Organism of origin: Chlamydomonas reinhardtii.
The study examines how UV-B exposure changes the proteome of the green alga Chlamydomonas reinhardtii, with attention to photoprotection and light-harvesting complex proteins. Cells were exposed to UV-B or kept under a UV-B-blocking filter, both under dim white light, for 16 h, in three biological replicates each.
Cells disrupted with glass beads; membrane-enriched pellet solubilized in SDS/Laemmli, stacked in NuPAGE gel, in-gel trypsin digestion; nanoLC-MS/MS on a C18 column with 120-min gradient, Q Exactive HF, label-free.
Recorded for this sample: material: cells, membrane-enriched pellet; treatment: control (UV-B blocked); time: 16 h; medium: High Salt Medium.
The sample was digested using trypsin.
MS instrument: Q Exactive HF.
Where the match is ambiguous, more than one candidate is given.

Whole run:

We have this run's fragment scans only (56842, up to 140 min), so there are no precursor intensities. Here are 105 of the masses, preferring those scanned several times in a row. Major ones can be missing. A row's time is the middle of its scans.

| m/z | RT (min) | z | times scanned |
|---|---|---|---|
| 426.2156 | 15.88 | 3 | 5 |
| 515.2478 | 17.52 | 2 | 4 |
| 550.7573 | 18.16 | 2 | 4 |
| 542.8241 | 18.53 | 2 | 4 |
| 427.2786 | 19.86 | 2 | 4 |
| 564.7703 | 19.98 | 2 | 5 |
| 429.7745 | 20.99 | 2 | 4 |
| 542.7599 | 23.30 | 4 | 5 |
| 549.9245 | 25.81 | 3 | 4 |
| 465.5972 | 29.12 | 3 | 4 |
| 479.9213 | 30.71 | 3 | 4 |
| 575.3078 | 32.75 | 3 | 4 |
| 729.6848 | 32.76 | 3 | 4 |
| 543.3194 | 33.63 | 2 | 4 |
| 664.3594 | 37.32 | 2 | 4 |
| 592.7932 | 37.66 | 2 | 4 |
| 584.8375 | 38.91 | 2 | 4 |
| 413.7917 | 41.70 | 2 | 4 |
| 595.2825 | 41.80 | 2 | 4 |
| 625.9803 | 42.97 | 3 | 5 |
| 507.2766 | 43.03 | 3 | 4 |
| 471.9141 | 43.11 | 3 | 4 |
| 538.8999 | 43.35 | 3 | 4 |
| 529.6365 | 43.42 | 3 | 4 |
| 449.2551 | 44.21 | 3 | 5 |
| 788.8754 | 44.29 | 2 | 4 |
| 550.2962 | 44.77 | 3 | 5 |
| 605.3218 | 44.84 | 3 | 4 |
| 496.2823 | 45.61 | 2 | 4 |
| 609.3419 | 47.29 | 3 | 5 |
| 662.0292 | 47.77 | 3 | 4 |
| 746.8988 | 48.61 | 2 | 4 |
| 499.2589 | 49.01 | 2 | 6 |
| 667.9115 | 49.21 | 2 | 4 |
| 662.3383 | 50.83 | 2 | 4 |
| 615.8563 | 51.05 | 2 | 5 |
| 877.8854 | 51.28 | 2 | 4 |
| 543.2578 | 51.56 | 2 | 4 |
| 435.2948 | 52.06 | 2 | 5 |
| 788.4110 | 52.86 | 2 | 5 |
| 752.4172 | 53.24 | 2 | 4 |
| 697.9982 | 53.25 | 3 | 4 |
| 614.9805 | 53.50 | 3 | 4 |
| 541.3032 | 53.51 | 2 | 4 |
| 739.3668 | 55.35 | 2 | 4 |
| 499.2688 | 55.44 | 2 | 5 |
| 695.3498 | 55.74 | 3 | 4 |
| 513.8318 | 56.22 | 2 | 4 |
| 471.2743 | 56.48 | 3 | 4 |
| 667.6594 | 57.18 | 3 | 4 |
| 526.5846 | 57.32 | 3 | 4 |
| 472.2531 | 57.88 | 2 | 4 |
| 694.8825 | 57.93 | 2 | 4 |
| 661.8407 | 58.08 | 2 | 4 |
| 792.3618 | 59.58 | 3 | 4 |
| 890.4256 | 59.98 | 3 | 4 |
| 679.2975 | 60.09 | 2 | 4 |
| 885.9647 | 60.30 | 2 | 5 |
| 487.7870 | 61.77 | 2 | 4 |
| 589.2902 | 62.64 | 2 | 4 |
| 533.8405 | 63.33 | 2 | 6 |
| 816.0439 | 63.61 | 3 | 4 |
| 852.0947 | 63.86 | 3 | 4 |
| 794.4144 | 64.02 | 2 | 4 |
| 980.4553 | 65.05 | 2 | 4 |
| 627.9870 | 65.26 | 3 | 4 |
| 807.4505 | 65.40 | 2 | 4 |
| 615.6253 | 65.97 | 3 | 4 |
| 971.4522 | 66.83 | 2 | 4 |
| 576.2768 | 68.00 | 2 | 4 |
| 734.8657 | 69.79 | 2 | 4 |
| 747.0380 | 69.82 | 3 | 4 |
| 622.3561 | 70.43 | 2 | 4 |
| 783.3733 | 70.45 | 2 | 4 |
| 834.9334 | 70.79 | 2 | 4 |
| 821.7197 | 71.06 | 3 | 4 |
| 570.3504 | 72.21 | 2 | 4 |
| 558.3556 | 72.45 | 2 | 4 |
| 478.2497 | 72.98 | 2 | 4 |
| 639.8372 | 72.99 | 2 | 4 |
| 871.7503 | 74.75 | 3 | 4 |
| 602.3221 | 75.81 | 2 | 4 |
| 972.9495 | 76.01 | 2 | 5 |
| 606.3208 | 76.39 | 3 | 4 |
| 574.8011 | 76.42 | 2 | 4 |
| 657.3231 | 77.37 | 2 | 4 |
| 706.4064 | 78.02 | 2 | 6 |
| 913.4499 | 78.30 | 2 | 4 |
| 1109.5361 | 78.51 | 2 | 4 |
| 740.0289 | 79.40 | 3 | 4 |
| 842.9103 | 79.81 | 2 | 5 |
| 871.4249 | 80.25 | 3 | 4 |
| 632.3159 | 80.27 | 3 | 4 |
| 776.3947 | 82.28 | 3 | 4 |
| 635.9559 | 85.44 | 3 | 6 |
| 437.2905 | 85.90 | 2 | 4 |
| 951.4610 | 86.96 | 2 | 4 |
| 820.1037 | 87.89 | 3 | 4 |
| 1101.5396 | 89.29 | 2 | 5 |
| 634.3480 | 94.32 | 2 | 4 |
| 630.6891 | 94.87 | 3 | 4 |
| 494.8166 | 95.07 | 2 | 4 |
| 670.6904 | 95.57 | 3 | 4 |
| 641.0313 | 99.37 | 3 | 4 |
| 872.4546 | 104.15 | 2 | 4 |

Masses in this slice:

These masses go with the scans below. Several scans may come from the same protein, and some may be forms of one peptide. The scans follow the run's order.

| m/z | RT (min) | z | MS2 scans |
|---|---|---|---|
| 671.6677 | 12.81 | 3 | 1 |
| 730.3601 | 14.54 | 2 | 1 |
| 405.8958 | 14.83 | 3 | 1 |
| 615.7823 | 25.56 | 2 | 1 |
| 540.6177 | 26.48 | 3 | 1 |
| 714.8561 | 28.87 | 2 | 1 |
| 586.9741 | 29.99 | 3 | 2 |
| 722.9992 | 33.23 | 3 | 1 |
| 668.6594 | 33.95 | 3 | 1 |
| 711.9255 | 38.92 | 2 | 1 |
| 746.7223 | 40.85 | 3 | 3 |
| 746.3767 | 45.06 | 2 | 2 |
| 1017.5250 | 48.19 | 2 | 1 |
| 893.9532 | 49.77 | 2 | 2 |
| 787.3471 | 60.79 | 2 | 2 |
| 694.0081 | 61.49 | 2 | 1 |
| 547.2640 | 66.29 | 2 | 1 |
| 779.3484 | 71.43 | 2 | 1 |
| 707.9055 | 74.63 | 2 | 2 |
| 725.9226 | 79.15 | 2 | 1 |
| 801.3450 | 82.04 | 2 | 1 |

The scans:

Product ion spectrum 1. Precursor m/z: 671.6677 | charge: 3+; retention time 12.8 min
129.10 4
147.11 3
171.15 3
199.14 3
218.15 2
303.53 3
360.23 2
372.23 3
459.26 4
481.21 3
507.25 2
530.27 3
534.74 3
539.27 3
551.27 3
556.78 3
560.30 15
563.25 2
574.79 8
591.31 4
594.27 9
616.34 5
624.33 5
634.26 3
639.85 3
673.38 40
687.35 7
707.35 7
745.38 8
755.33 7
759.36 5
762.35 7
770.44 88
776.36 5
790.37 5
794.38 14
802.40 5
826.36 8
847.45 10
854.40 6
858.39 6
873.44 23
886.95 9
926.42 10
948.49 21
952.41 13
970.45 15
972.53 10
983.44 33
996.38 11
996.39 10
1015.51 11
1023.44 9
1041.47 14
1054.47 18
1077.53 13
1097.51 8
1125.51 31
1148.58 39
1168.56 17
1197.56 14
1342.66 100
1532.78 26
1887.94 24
First choice: GSEGGVTHSSAATTPLTSGPAK (0.90)
Source protein: Uncharacterized protein (CHLRE_02g083300v5, A0A2K3E0R2)
Ions assigned: 129.10 y1-H2O, 147.11 y1, 218.15 y2, 372.23 y4, 459.26 y5, 560.30 y6, 673.38 y7, 770.44 y8, 952.41 b11-H2O, 972.53 y10, 1041.47 b12

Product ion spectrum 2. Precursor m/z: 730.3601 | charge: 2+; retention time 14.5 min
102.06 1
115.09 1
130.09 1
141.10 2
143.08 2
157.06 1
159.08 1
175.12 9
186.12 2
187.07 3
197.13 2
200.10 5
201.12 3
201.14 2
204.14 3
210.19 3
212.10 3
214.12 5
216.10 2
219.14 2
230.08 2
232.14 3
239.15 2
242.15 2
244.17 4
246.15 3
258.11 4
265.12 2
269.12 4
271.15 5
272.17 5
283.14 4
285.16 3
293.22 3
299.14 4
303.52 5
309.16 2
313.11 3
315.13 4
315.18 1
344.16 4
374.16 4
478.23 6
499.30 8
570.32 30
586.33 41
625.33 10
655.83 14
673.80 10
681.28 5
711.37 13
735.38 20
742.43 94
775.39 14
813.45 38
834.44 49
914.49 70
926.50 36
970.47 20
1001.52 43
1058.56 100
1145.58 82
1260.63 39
First choice: GAADSGSTAGVSGPLGR (0.99)
Source protein: HECT-type E3 ubiquitin transferase (CHLRE_07g312900v5, A0A2K3DIG8)
Ions assigned: 115.09 internal AA-CO, 143.08 internal AA, 159.08 internal AD-CO, 175.12 y1, 187.07 internal AD, 200.10 b3, 232.14 y2, 258.11 internal AAD, 315.13 b4, 499.30 y5, 586.33 y6, 742.43 y8, 813.45 y9, 914.49 y10, 1001.52 y11, 1058.56 y12, 1145.58 y13, 1260.63 y14

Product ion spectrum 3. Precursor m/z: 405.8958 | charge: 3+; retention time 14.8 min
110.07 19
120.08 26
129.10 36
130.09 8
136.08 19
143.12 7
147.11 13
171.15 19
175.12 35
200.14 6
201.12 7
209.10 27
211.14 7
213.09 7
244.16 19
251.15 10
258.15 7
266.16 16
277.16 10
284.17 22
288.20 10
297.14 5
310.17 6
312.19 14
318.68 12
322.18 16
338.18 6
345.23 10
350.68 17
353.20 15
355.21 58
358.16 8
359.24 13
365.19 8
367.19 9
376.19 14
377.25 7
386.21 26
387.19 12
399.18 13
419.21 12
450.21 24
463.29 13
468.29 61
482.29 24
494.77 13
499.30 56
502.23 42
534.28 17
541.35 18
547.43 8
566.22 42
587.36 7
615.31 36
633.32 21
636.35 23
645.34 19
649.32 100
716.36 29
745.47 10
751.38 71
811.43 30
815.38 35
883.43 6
First choice: KYLEDVIAHK (0.99)
Source protein: Uncharacterized protein (CHLRE_13g568900v5, A8HS59)
Ions assigned: 110.07 imm H, 129.10 y1-H2O, 130.09 y1-NH3, 136.08 imm Y, 147.11 y1, 266.16 y2-H2O, 284.17 y2, 322.18 internal IAH, 338.18 y3-NH3, 355.21 y3, 358.16 internal LED, 377.25 a3, 468.29 y4, 649.32 b5, 811.43 y7

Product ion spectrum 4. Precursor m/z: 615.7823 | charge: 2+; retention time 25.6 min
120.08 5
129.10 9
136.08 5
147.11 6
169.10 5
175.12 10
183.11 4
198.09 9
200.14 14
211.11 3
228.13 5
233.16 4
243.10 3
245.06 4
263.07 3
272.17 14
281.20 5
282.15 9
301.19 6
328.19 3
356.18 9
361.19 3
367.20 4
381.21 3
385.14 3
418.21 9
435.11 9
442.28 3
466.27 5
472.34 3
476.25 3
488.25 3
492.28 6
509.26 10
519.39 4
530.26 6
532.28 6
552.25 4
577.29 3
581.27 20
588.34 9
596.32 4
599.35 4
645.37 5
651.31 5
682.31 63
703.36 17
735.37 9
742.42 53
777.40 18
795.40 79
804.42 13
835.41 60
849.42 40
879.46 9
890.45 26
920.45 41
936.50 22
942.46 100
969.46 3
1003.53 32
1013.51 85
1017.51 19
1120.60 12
First choice: GC(+57.02)AFLTYENR (0.99)
Source protein: RRM domain-containing protein (CHLRE_03g177200v5, A0A2K3DXG9)
Ions assigned: 120.08 imm F, 136.08 imm Y, 175.12 y1, 581.27 y4, 682.31 y5, 795.40 y6, 942.46 y7, 1013.51 y8

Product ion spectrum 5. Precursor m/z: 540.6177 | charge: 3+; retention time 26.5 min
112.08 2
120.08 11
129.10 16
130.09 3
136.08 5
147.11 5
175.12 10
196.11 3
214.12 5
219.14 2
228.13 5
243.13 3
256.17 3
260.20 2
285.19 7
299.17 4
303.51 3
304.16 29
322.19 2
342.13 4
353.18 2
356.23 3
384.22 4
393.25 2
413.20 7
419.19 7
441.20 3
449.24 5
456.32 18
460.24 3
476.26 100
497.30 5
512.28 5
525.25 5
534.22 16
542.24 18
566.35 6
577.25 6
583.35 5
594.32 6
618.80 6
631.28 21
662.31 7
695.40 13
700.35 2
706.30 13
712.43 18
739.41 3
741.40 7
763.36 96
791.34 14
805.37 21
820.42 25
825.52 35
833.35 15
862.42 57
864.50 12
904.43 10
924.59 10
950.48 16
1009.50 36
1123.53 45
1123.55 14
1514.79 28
First choice: K(+27.99)GVAINFVTKDDER (0.30) or (+27.99)-KGVAINFVTKDDER (0.25)
Source protein: RNA helicase (CHLRE_06g298650v5, A0A2K3DQS2), if the peptide is right
Ions assigned, assuming the first: 120.08 imm F, 129.10 a1, 175.12 y1, 196.11 b2-H2O, 214.12 b2, 228.13 internal IN, 285.19 a3, 299.17 internal AIN, 304.16 y2, 356.23 a4, 384.22 b4, 419.19 y3, 497.30 b5, 534.22 y4, 594.32 b6-NH3, 662.31 y5, 741.40 b7-NH3, 763.36 y6, 862.42 y7, 1009.50 y8, 1123.53 y9

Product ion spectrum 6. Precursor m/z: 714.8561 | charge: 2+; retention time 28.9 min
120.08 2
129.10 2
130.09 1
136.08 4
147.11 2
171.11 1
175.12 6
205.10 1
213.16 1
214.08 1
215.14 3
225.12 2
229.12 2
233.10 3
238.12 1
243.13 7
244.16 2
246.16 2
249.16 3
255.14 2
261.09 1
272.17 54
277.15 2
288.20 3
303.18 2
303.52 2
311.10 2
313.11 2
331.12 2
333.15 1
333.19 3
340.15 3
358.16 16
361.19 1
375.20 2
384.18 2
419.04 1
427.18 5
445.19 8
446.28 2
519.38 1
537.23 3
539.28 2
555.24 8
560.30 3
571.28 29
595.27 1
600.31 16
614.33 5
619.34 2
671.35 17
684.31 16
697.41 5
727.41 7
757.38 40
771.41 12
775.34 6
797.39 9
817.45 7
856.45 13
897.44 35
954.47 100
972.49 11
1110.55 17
First choice: (+27.99)-TLDSQVSVPSDPR (0.90)
Source protein: RRM domain-containing protein (CHLRE_03g177200v5, A0A2K3DXG9)
Ions assigned: 175.12 y1, 215.14 a2, 225.12 b2-H2O, 243.13 b2, 255.14 y2-NH3, 272.17 y2, 313.11 internal DSQ-H2O, 331.12 internal DSQ, 340.15 b3-H2O, 358.16 b3, 427.18 b4-H2O, 445.19 b4, 555.24 b5-H2O, 571.28 y5, 757.38 y7, 856.45 y8

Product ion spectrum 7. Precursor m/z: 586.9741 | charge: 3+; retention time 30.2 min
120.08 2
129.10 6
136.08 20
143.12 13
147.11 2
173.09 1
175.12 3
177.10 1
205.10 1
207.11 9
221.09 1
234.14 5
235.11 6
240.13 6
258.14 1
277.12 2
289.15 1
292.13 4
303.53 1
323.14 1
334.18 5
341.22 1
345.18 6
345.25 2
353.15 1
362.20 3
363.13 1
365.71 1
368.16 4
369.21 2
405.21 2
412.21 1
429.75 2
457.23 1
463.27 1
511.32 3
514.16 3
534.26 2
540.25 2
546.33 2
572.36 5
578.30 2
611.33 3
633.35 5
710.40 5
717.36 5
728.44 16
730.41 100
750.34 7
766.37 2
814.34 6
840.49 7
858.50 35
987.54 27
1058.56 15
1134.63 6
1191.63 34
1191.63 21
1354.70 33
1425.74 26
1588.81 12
First choice: GIYAYGFEKPSAIQSK (0.99)
Source protein: RNA helicase (CHLRE_06g298650v5, A0A2K3DQS2)
Ions assigned: 120.08 imm F, 129.10 y1-H2O, 136.08 imm Y, 143.12 a2, 147.11 y1, 173.09 y3-NH3++, 177.10 internal GF-CO, 205.10 internal GF, 207.11 internal YA-CO, 221.09 internal YG, 234.14 y2, 235.11 internal YA, 240.13 internal EK-H2O, 258.14 internal EK, 277.12 internal FE, 292.13 internal AYG, 334.18 b3, 345.18 y3-NH3, 362.20 y3, 365.71 y7++, 368.16 internal YGF, 369.21 internal PSAI, 405.21 b4, 429.75 y8++, 546.33 y5, 633.35 y6, 730.41 y7, 840.49 y8-H2O, 858.50 y8, 987.54 y9, 1134.63 y10, 1191.63 y11, 1354.70 y12, 1425.74 y13, 1588.81 y14

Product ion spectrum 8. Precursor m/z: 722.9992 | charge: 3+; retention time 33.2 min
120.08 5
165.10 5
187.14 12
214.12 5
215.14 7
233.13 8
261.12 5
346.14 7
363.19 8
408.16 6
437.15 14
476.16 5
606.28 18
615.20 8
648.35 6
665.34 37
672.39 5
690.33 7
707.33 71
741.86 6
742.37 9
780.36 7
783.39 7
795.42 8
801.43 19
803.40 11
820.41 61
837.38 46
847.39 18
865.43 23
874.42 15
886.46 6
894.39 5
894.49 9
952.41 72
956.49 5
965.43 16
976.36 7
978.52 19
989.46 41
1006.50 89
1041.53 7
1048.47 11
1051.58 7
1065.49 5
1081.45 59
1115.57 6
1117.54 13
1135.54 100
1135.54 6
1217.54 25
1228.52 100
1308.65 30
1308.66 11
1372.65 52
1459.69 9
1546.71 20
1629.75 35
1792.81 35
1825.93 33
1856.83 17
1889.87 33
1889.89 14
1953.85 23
First choice: VNPYM(+15.99)SSPC(+57.02)HIELM(+15.99)ISEK (0.99)
Source protein: Uncharacterized protein (CHLRE_13g568900v5, A8HS59)
Ions assigned: 214.12 b2, 363.19 y3, 606.28 y5-NH3, 672.39 y6-CH4SO, 847.39 y14++, 865.43 y7, 894.39 b15-NH3++, 978.52 y8, 1051.58 y9-CH4SO, 1115.57 y9, 1308.66 y11-CH4SO, 1372.65 y11, 1459.69 y12, 1546.71 y13, 1629.75 y14-CH4SO, 1856.83 y15, 1889.87 y16-CH4SO, 1953.85 y16
Likely also present: FC(+57.02)EWITSTENR, 2+, precursor 721.82. Ions: 437.15 b3, 707.33 y6, 820.41 y7, 1006.50 y8, 1135.54 y9

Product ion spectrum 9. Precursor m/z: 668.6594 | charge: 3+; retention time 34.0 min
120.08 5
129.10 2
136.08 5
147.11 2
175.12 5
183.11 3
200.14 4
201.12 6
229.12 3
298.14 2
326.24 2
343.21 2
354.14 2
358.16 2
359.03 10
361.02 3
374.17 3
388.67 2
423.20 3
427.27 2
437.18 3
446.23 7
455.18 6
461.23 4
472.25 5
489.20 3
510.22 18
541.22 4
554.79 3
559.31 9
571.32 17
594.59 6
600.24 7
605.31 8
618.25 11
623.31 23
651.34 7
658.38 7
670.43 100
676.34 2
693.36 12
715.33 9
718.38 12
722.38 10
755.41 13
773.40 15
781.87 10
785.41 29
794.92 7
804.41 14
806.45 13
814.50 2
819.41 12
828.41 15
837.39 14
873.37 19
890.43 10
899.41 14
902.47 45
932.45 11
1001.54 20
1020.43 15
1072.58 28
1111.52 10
First choice: EVYAC(+57.02)ATHAVFSPPAVER (0.90)
Source protein: ribose-phosphate diphosphokinase (CHLRE_08g378850v5, A0A2K3DHX3)
Ions assigned: 120.08 imm F, 136.08 imm Y, 175.12 y1, 201.12 a2, 229.12 b2, 374.17 b3-H2O, 571.32 y5, 651.34 y6-NH3, 755.41 y7, 902.47 y8, 1001.54 y9, 1072.58 y10
Likely also present: TDHTYPTGFM(+15.99)DVISM(+15.99)EK, 3+, precursor 668.63. Ions: 147.11 y1, 510.22 y4, 618.25 b5, 623.31 y5, 722.38 y6, 873.37 b8

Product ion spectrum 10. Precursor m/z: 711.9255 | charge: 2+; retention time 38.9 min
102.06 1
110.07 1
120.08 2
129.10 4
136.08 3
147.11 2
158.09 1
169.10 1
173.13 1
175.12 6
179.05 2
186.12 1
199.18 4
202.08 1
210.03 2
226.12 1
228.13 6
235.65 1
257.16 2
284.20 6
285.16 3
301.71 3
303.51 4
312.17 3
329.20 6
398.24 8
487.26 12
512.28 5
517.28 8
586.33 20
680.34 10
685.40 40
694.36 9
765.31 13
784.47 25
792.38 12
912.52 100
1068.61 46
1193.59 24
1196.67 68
First choice: ILGAGVQVVVGTPGR (0.99)
Source protein: RNA helicase (CHLRE_06g298650v5, A0A2K3DQS2)
Ions assigned: 158.09 y1-NH3, 175.12 y1, 199.18 a2, 228.13 internal VQ, 284.20 b3, 285.16 internal GVQ, 312.17 y3-NH3, 487.26 y5, 586.33 y6, 685.40 y7, 784.47 y8, 912.52 y9, 1068.61 y11, 1196.67 y13

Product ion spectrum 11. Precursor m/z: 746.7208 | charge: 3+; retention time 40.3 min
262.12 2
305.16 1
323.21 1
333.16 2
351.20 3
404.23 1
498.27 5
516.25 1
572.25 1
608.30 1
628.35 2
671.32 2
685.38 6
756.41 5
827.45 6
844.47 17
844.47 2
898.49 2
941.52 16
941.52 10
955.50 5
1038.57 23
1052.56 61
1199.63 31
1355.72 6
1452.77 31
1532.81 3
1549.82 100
First choice: GFGAVEGAPPGVFPGAAAGPGGNKR (0.99)
Source protein: RRM domain-containing protein (CHLRE_03g177200v5, A0A2K3DXG9)
Ions assigned: 262.12 b3, 305.16 a4, 333.16 b4, 351.20 internal PPGV, 498.27 internal PPGVF, 628.35 y6, 671.32 b8-H2O, 685.38 y7, 756.41 y8, 827.45 y9, 898.49 y10, 955.50 y11, 1052.56 y12, 1199.63 y13, 1355.72 y15, 1452.77 y16, 1532.81 y17-NH3, 1549.82 y17

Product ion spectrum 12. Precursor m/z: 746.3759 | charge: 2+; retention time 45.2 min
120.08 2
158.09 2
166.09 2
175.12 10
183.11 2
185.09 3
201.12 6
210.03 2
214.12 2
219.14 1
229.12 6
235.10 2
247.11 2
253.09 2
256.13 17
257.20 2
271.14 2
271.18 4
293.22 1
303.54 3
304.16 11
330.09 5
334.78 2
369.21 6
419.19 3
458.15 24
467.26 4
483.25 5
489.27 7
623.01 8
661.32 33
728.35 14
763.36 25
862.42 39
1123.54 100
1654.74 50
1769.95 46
First choice: (+27.99)-GVAINFVTKDDER (0.85)
Source protein: RNA helicase (CHLRE_06g298650v5, A0A2K3DQS2)
Ions assigned: 120.08 imm F, 158.09 y1-NH3, 175.12 y1, 183.11 internal VT-H2O, 185.09 b2, 201.12 internal VT, 256.13 b3, 304.16 y2, 369.21 b4, 419.19 y3, 483.25 b5, 763.36 y6, 862.42 y7, 1123.54 y9

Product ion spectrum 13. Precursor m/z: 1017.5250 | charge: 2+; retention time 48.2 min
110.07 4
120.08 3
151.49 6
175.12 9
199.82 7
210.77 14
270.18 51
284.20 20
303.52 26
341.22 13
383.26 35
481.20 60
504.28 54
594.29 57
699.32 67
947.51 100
First choice: VAVLVDDM(+15.99)IDTAGTITNAAK (0.60)
Source protein: ribose-phosphate diphosphokinase (CHLRE_08g378850v5, A0A2K3DHX3), if the peptide is right
Ions assigned: 270.18 b3, 284.20 internal AVL, 383.26 b4, 504.28 y5, 947.51 y10

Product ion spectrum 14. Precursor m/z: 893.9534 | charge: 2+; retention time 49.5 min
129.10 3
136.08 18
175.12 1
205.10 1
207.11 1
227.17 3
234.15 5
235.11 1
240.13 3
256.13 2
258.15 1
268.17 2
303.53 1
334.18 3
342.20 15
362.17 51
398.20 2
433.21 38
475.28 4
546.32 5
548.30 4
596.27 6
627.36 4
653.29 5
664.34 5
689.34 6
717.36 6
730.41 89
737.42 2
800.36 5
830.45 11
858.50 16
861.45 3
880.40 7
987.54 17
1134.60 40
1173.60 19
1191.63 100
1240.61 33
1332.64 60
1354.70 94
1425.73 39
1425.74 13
Compared with scan 7, this peptide measures about 27.99 Da heavier. Recurring here: scan 7's y5, y7, y8, y9, y10, y11, y12 and y13. Moved by the same mass: that scan's b3 to 362.17, b4 to 433.21.
First choice: (+27.99)-GIYAYGFEKPSAIQSK (0.90)
Source protein: RNA helicase (CHLRE_06g298650v5, A0A2K3DQS2)
Ions assigned: 129.10 y1-H2O, 136.08 imm Y, 205.10 internal GF, 207.11 internal YA-CO, 234.15 y2, 235.11 internal YA, 240.13 internal EK-H2O, 256.13 internal PSA, 258.15 internal EK, 334.18 a3, 362.17 b3, 433.21 b4, 475.28 y4, 546.32 y5, 596.27 b5, 653.29 b6, 730.41 y7, 800.36 b7, 858.50 y8, 987.54 y9, 1134.60 y10, 1191.63 y11, 1354.70 y12, 1425.73 b13, 1425.74 y13

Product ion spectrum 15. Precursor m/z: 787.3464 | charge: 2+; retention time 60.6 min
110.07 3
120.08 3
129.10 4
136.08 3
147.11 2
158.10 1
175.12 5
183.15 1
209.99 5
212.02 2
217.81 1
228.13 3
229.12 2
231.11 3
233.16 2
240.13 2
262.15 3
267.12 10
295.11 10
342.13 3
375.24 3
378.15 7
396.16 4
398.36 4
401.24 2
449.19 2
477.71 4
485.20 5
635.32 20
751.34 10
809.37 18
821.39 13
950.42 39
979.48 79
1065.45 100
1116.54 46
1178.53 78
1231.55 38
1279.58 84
First choice: M(+15.99)FTLDEADEMLSR (0.99)
Source protein: RNA helicase (CHLRE_06g298650v5, A0A2K3DQS2)
Ions assigned: 120.08 imm F, 158.10 y1-NH3, 175.12 y1, 229.12 internal LD, 231.11 b2-CH4SO, 262.15 y2, 267.12 a2, 295.11 b2, 375.24 y3, 378.15 b3-H2O, 396.16 b3, 635.32 y5, 821.39 y7, 950.42 y8, 1065.45 y9, 1178.53 y10, 1279.58 y11

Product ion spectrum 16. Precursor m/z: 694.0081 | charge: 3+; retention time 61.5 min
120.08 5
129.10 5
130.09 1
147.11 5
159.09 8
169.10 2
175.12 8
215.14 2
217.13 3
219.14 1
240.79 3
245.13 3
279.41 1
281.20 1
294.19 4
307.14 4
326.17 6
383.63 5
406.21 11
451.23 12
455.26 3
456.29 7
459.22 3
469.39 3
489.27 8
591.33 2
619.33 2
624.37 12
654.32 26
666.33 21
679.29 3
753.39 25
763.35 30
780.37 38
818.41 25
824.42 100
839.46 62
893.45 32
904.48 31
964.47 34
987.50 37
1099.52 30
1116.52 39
First choice: GLRPDDVAYEALNNTFER (0.99)
Source protein: Uncharacterized protein (CHLRE_12g513500v5, A0A2K3D3K4)
Ions assigned: 120.08 imm F, 175.12 y1, 451.23 y3, 654.32 b6, 666.33 y5, 753.39 b7, 763.35 y6-NH3, 780.37 y6, 824.42 b8, 893.45 y7, 964.47 y8, 987.50 b9, 1099.52 b10-NH3, 1116.52 b10

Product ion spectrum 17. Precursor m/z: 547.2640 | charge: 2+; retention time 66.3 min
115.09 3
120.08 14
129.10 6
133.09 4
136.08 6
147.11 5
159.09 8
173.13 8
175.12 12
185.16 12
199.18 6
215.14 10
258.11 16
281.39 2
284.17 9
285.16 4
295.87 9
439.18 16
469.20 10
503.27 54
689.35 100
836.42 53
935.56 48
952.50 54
First choice: AADFWAAWR (0.99)
Source protein: Uncharacterized protein (CHLRE_12g513500v5, A0A2K3D3K4)
Ions assigned: 115.09 a2, 120.08 imm F, 159.09 imm W, 175.12 y1, 258.11 b3, 503.27 y4, 689.35 y5, 836.42 y6

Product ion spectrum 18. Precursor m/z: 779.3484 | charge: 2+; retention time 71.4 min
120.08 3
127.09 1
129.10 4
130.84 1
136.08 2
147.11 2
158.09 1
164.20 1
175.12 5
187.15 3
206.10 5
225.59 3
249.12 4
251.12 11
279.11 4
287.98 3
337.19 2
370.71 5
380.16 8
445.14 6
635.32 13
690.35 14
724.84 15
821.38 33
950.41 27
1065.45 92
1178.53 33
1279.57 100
Against scan 15, this peptide measures about 16.00 Da lighter. Shared peaks include that scan's y1, y5, y7, y8, y9, y10 and y11. Shifted by that mass: that scan's b2 to 279.11, b3 to 380.16.
First choice: MFTLDEADEMLSR (0.99)
Source protein: RNA helicase (CHLRE_06g298650v5, A0A2K3DQS2)
Ions assigned: 120.08 imm F, 158.09 y1-NH3, 175.12 y1, 249.12 internal FT, 251.12 a2, 279.11 b2, 380.16 b3, 635.32 y5, 821.38 y7, 950.41 y8, 1065.45 y9, 1178.53 y10, 1279.57 y11

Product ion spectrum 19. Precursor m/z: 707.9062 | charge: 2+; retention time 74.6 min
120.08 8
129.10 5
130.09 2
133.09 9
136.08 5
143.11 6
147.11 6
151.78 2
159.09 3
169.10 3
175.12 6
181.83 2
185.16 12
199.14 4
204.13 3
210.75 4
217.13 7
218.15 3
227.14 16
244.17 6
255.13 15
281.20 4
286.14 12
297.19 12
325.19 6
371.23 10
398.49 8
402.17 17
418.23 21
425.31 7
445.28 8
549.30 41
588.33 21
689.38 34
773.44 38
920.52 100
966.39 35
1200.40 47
First choice: AVPAGVFGSLAGLAGK (0.90)
Source protein: Uncharacterized protein (CHLRE_12g513500v5, A0A2K3D3K4)
Ions assigned: 120.08 imm F, 129.10 y1-H2O, 130.09 y1-NH3, 147.11 y1, 204.13 y2, 371.23 y4-NH3, 445.28 y5, 773.44 y9, 920.52 y10

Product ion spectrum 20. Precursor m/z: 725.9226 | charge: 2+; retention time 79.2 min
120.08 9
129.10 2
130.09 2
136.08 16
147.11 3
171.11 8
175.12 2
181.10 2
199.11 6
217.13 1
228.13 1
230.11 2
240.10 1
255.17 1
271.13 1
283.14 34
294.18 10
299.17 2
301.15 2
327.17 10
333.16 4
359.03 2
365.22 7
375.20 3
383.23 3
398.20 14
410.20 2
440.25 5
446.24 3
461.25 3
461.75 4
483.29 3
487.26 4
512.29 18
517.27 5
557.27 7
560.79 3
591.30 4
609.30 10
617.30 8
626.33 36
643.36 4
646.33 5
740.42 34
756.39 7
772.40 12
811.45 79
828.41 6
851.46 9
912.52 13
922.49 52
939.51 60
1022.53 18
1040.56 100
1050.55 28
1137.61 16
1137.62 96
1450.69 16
First choice: (+27.99)-ILGAGVQVVVGTPGR (0.40)
Source protein: RNA helicase (CHLRE_06g298650v5, A0A2K3DQS2), if the peptide is right
Ions assigned: 175.12 y1, 255.17 b2, 294.18 b3-H2O, 365.22 b4-H2O, 383.23 b4, 440.25 b5, 487.26 y5, 912.52 y9

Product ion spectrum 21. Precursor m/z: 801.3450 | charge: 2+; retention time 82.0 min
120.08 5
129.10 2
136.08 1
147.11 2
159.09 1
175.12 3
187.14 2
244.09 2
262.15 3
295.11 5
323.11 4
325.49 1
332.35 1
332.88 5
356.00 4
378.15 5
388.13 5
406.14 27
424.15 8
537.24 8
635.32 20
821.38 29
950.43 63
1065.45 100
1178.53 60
Against scan 15, this peptide measures about 28.00 Da heavier. Shared peaks include scan 15's y1, y2, y5, y7, y8, y9 and y10. Shifted by that mass: that scan's b2 to 323.11, b3 to 424.15.
First choice: (+27.99)-M(+15.99)FTLDEADEMLSR (0.80)
Source protein: RNA helicase (CHLRE_06g298650v5, A0A2K3DQS2), if the peptide is right
Ions assigned: 120.08 imm F, 175.12 y1, 262.15 y2, 295.11 a2, 323.11 b2, 406.14 b3-H2O, 424.15 b3, 537.24 b4, 635.32 y5, 821.38 y7, 950.43 y8, 1065.45 y9, 1178.53 y10

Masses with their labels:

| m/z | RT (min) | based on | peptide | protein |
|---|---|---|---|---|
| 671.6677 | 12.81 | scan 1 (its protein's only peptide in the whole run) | GSEGGVTHSSAATTPLTSGPAK | Uncharacterized protein (A0A2K3E0R2) (rests on one peptide) |
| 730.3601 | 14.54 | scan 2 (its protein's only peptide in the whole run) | GAADSGSTAGVSGPLGR | HECT-type E3 ubiquitin transferase (A0A2K3DIG8) (rests on one peptide) |
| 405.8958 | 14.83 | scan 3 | KYLEDVIAHK | Uncharacterized protein (A8HS59) |
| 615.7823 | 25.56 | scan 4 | GC(+57.02)AFLTYENR | RRM domain-containing protein (A0A2K3DXG9) |
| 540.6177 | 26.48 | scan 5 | K(+27.99)GVAINFVTKDDER (only a guess) | RNA helicase (A0A2K3DQS2), if the peptide is right |
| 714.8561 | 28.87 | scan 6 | (+27.99)-TLDSQVSVPSDPR | RRM domain-containing protein (A0A2K3DXG9) |
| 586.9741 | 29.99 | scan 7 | GIYAYGFEKPSAIQSK | RNA helicase (A0A2K3DQS2) |
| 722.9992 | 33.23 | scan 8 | VNPYM(+15.99)SSPC(+57.02)HIELM(+15.99)ISEK | Uncharacterized protein (A8HS59) |
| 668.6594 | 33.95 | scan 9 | EVYAC(+57.02)ATHAVFSPPAVER | ribose-phosphate diphosphokinase (A0A2K3DHX3) |
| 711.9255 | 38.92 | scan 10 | ILGAGVQVVVGTPGR | RNA helicase (A0A2K3DQS2) |
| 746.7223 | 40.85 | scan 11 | GFGAVEGAPPGVFPGAAAGPGGNKR | RRM domain-containing protein (A0A2K3DXG9) |
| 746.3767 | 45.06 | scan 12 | (+27.99)-GVAINFVTKDDER | RNA helicase (A0A2K3DQS2) |
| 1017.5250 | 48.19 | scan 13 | VAVLVDDM(+15.99)IDTAGTITNAAK (uncertain) | ribose-phosphate diphosphokinase (A0A2K3DHX3), if the peptide is right |
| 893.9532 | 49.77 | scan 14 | (+27.99)-GIYAYGFEKPSAIQSK | RNA helicase (A0A2K3DQS2) |
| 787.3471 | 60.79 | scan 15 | M(+15.99)FTLDEADEMLSR | RNA helicase (A0A2K3DQS2) |
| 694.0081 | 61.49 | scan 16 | GLRPDDVAYEALNNTFER | Uncharacterized protein (A0A2K3D3K4) |
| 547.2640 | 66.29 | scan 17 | AADFWAAWR | Uncharacterized protein (A0A2K3D3K4) |
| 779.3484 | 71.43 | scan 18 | MFTLDEADEMLSR | RNA helicase (A0A2K3DQS2) |
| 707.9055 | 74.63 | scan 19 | AVPAGVFGSLAGLAGK | Uncharacterized protein (A0A2K3D3K4) |
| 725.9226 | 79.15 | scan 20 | (+27.99)-ILGAGVQVVVGTPGR (only a guess) | RNA helicase (A0A2K3DQS2), if the peptide is right |
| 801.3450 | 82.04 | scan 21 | (+27.99)-M(+15.99)FTLDEADEMLSR (uncertain) | RNA helicase (A0A2K3DQS2), if the peptide is right |

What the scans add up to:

- Scans 3 and 8: 2 peptides of Uncharacterized protein (CHLRE_13g568900v5, A8HS59). These scans cover residues 46-55 and 138-155 of its 186 residues.
- Scans 4, 6 and 11: 3 peptides of RRM domain-containing protein (CHLRE_03g177200v5, A0A2K3DXG9). These scans cover residues 194-218, 389-398 and 407-419 of its 436 residues.
- Scans 7, 10, 12, 14, 15 and 18: 4 peptides of RNA helicase (CHLRE_06g298650v5, A0A2K3DQS2). These scans cover residues 105-120, 205-219, 236-248 and 428-440 of its 464 residues. Scans 5, 20 and 21 may belong here too.
- Scans 16, 17 and 19: 3 peptides of Uncharacterized protein (CHLRE_12g513500v5, A0A2K3D3K4). These scans cover residues 85-102, 727-735 and 895-910 of its 925 residues.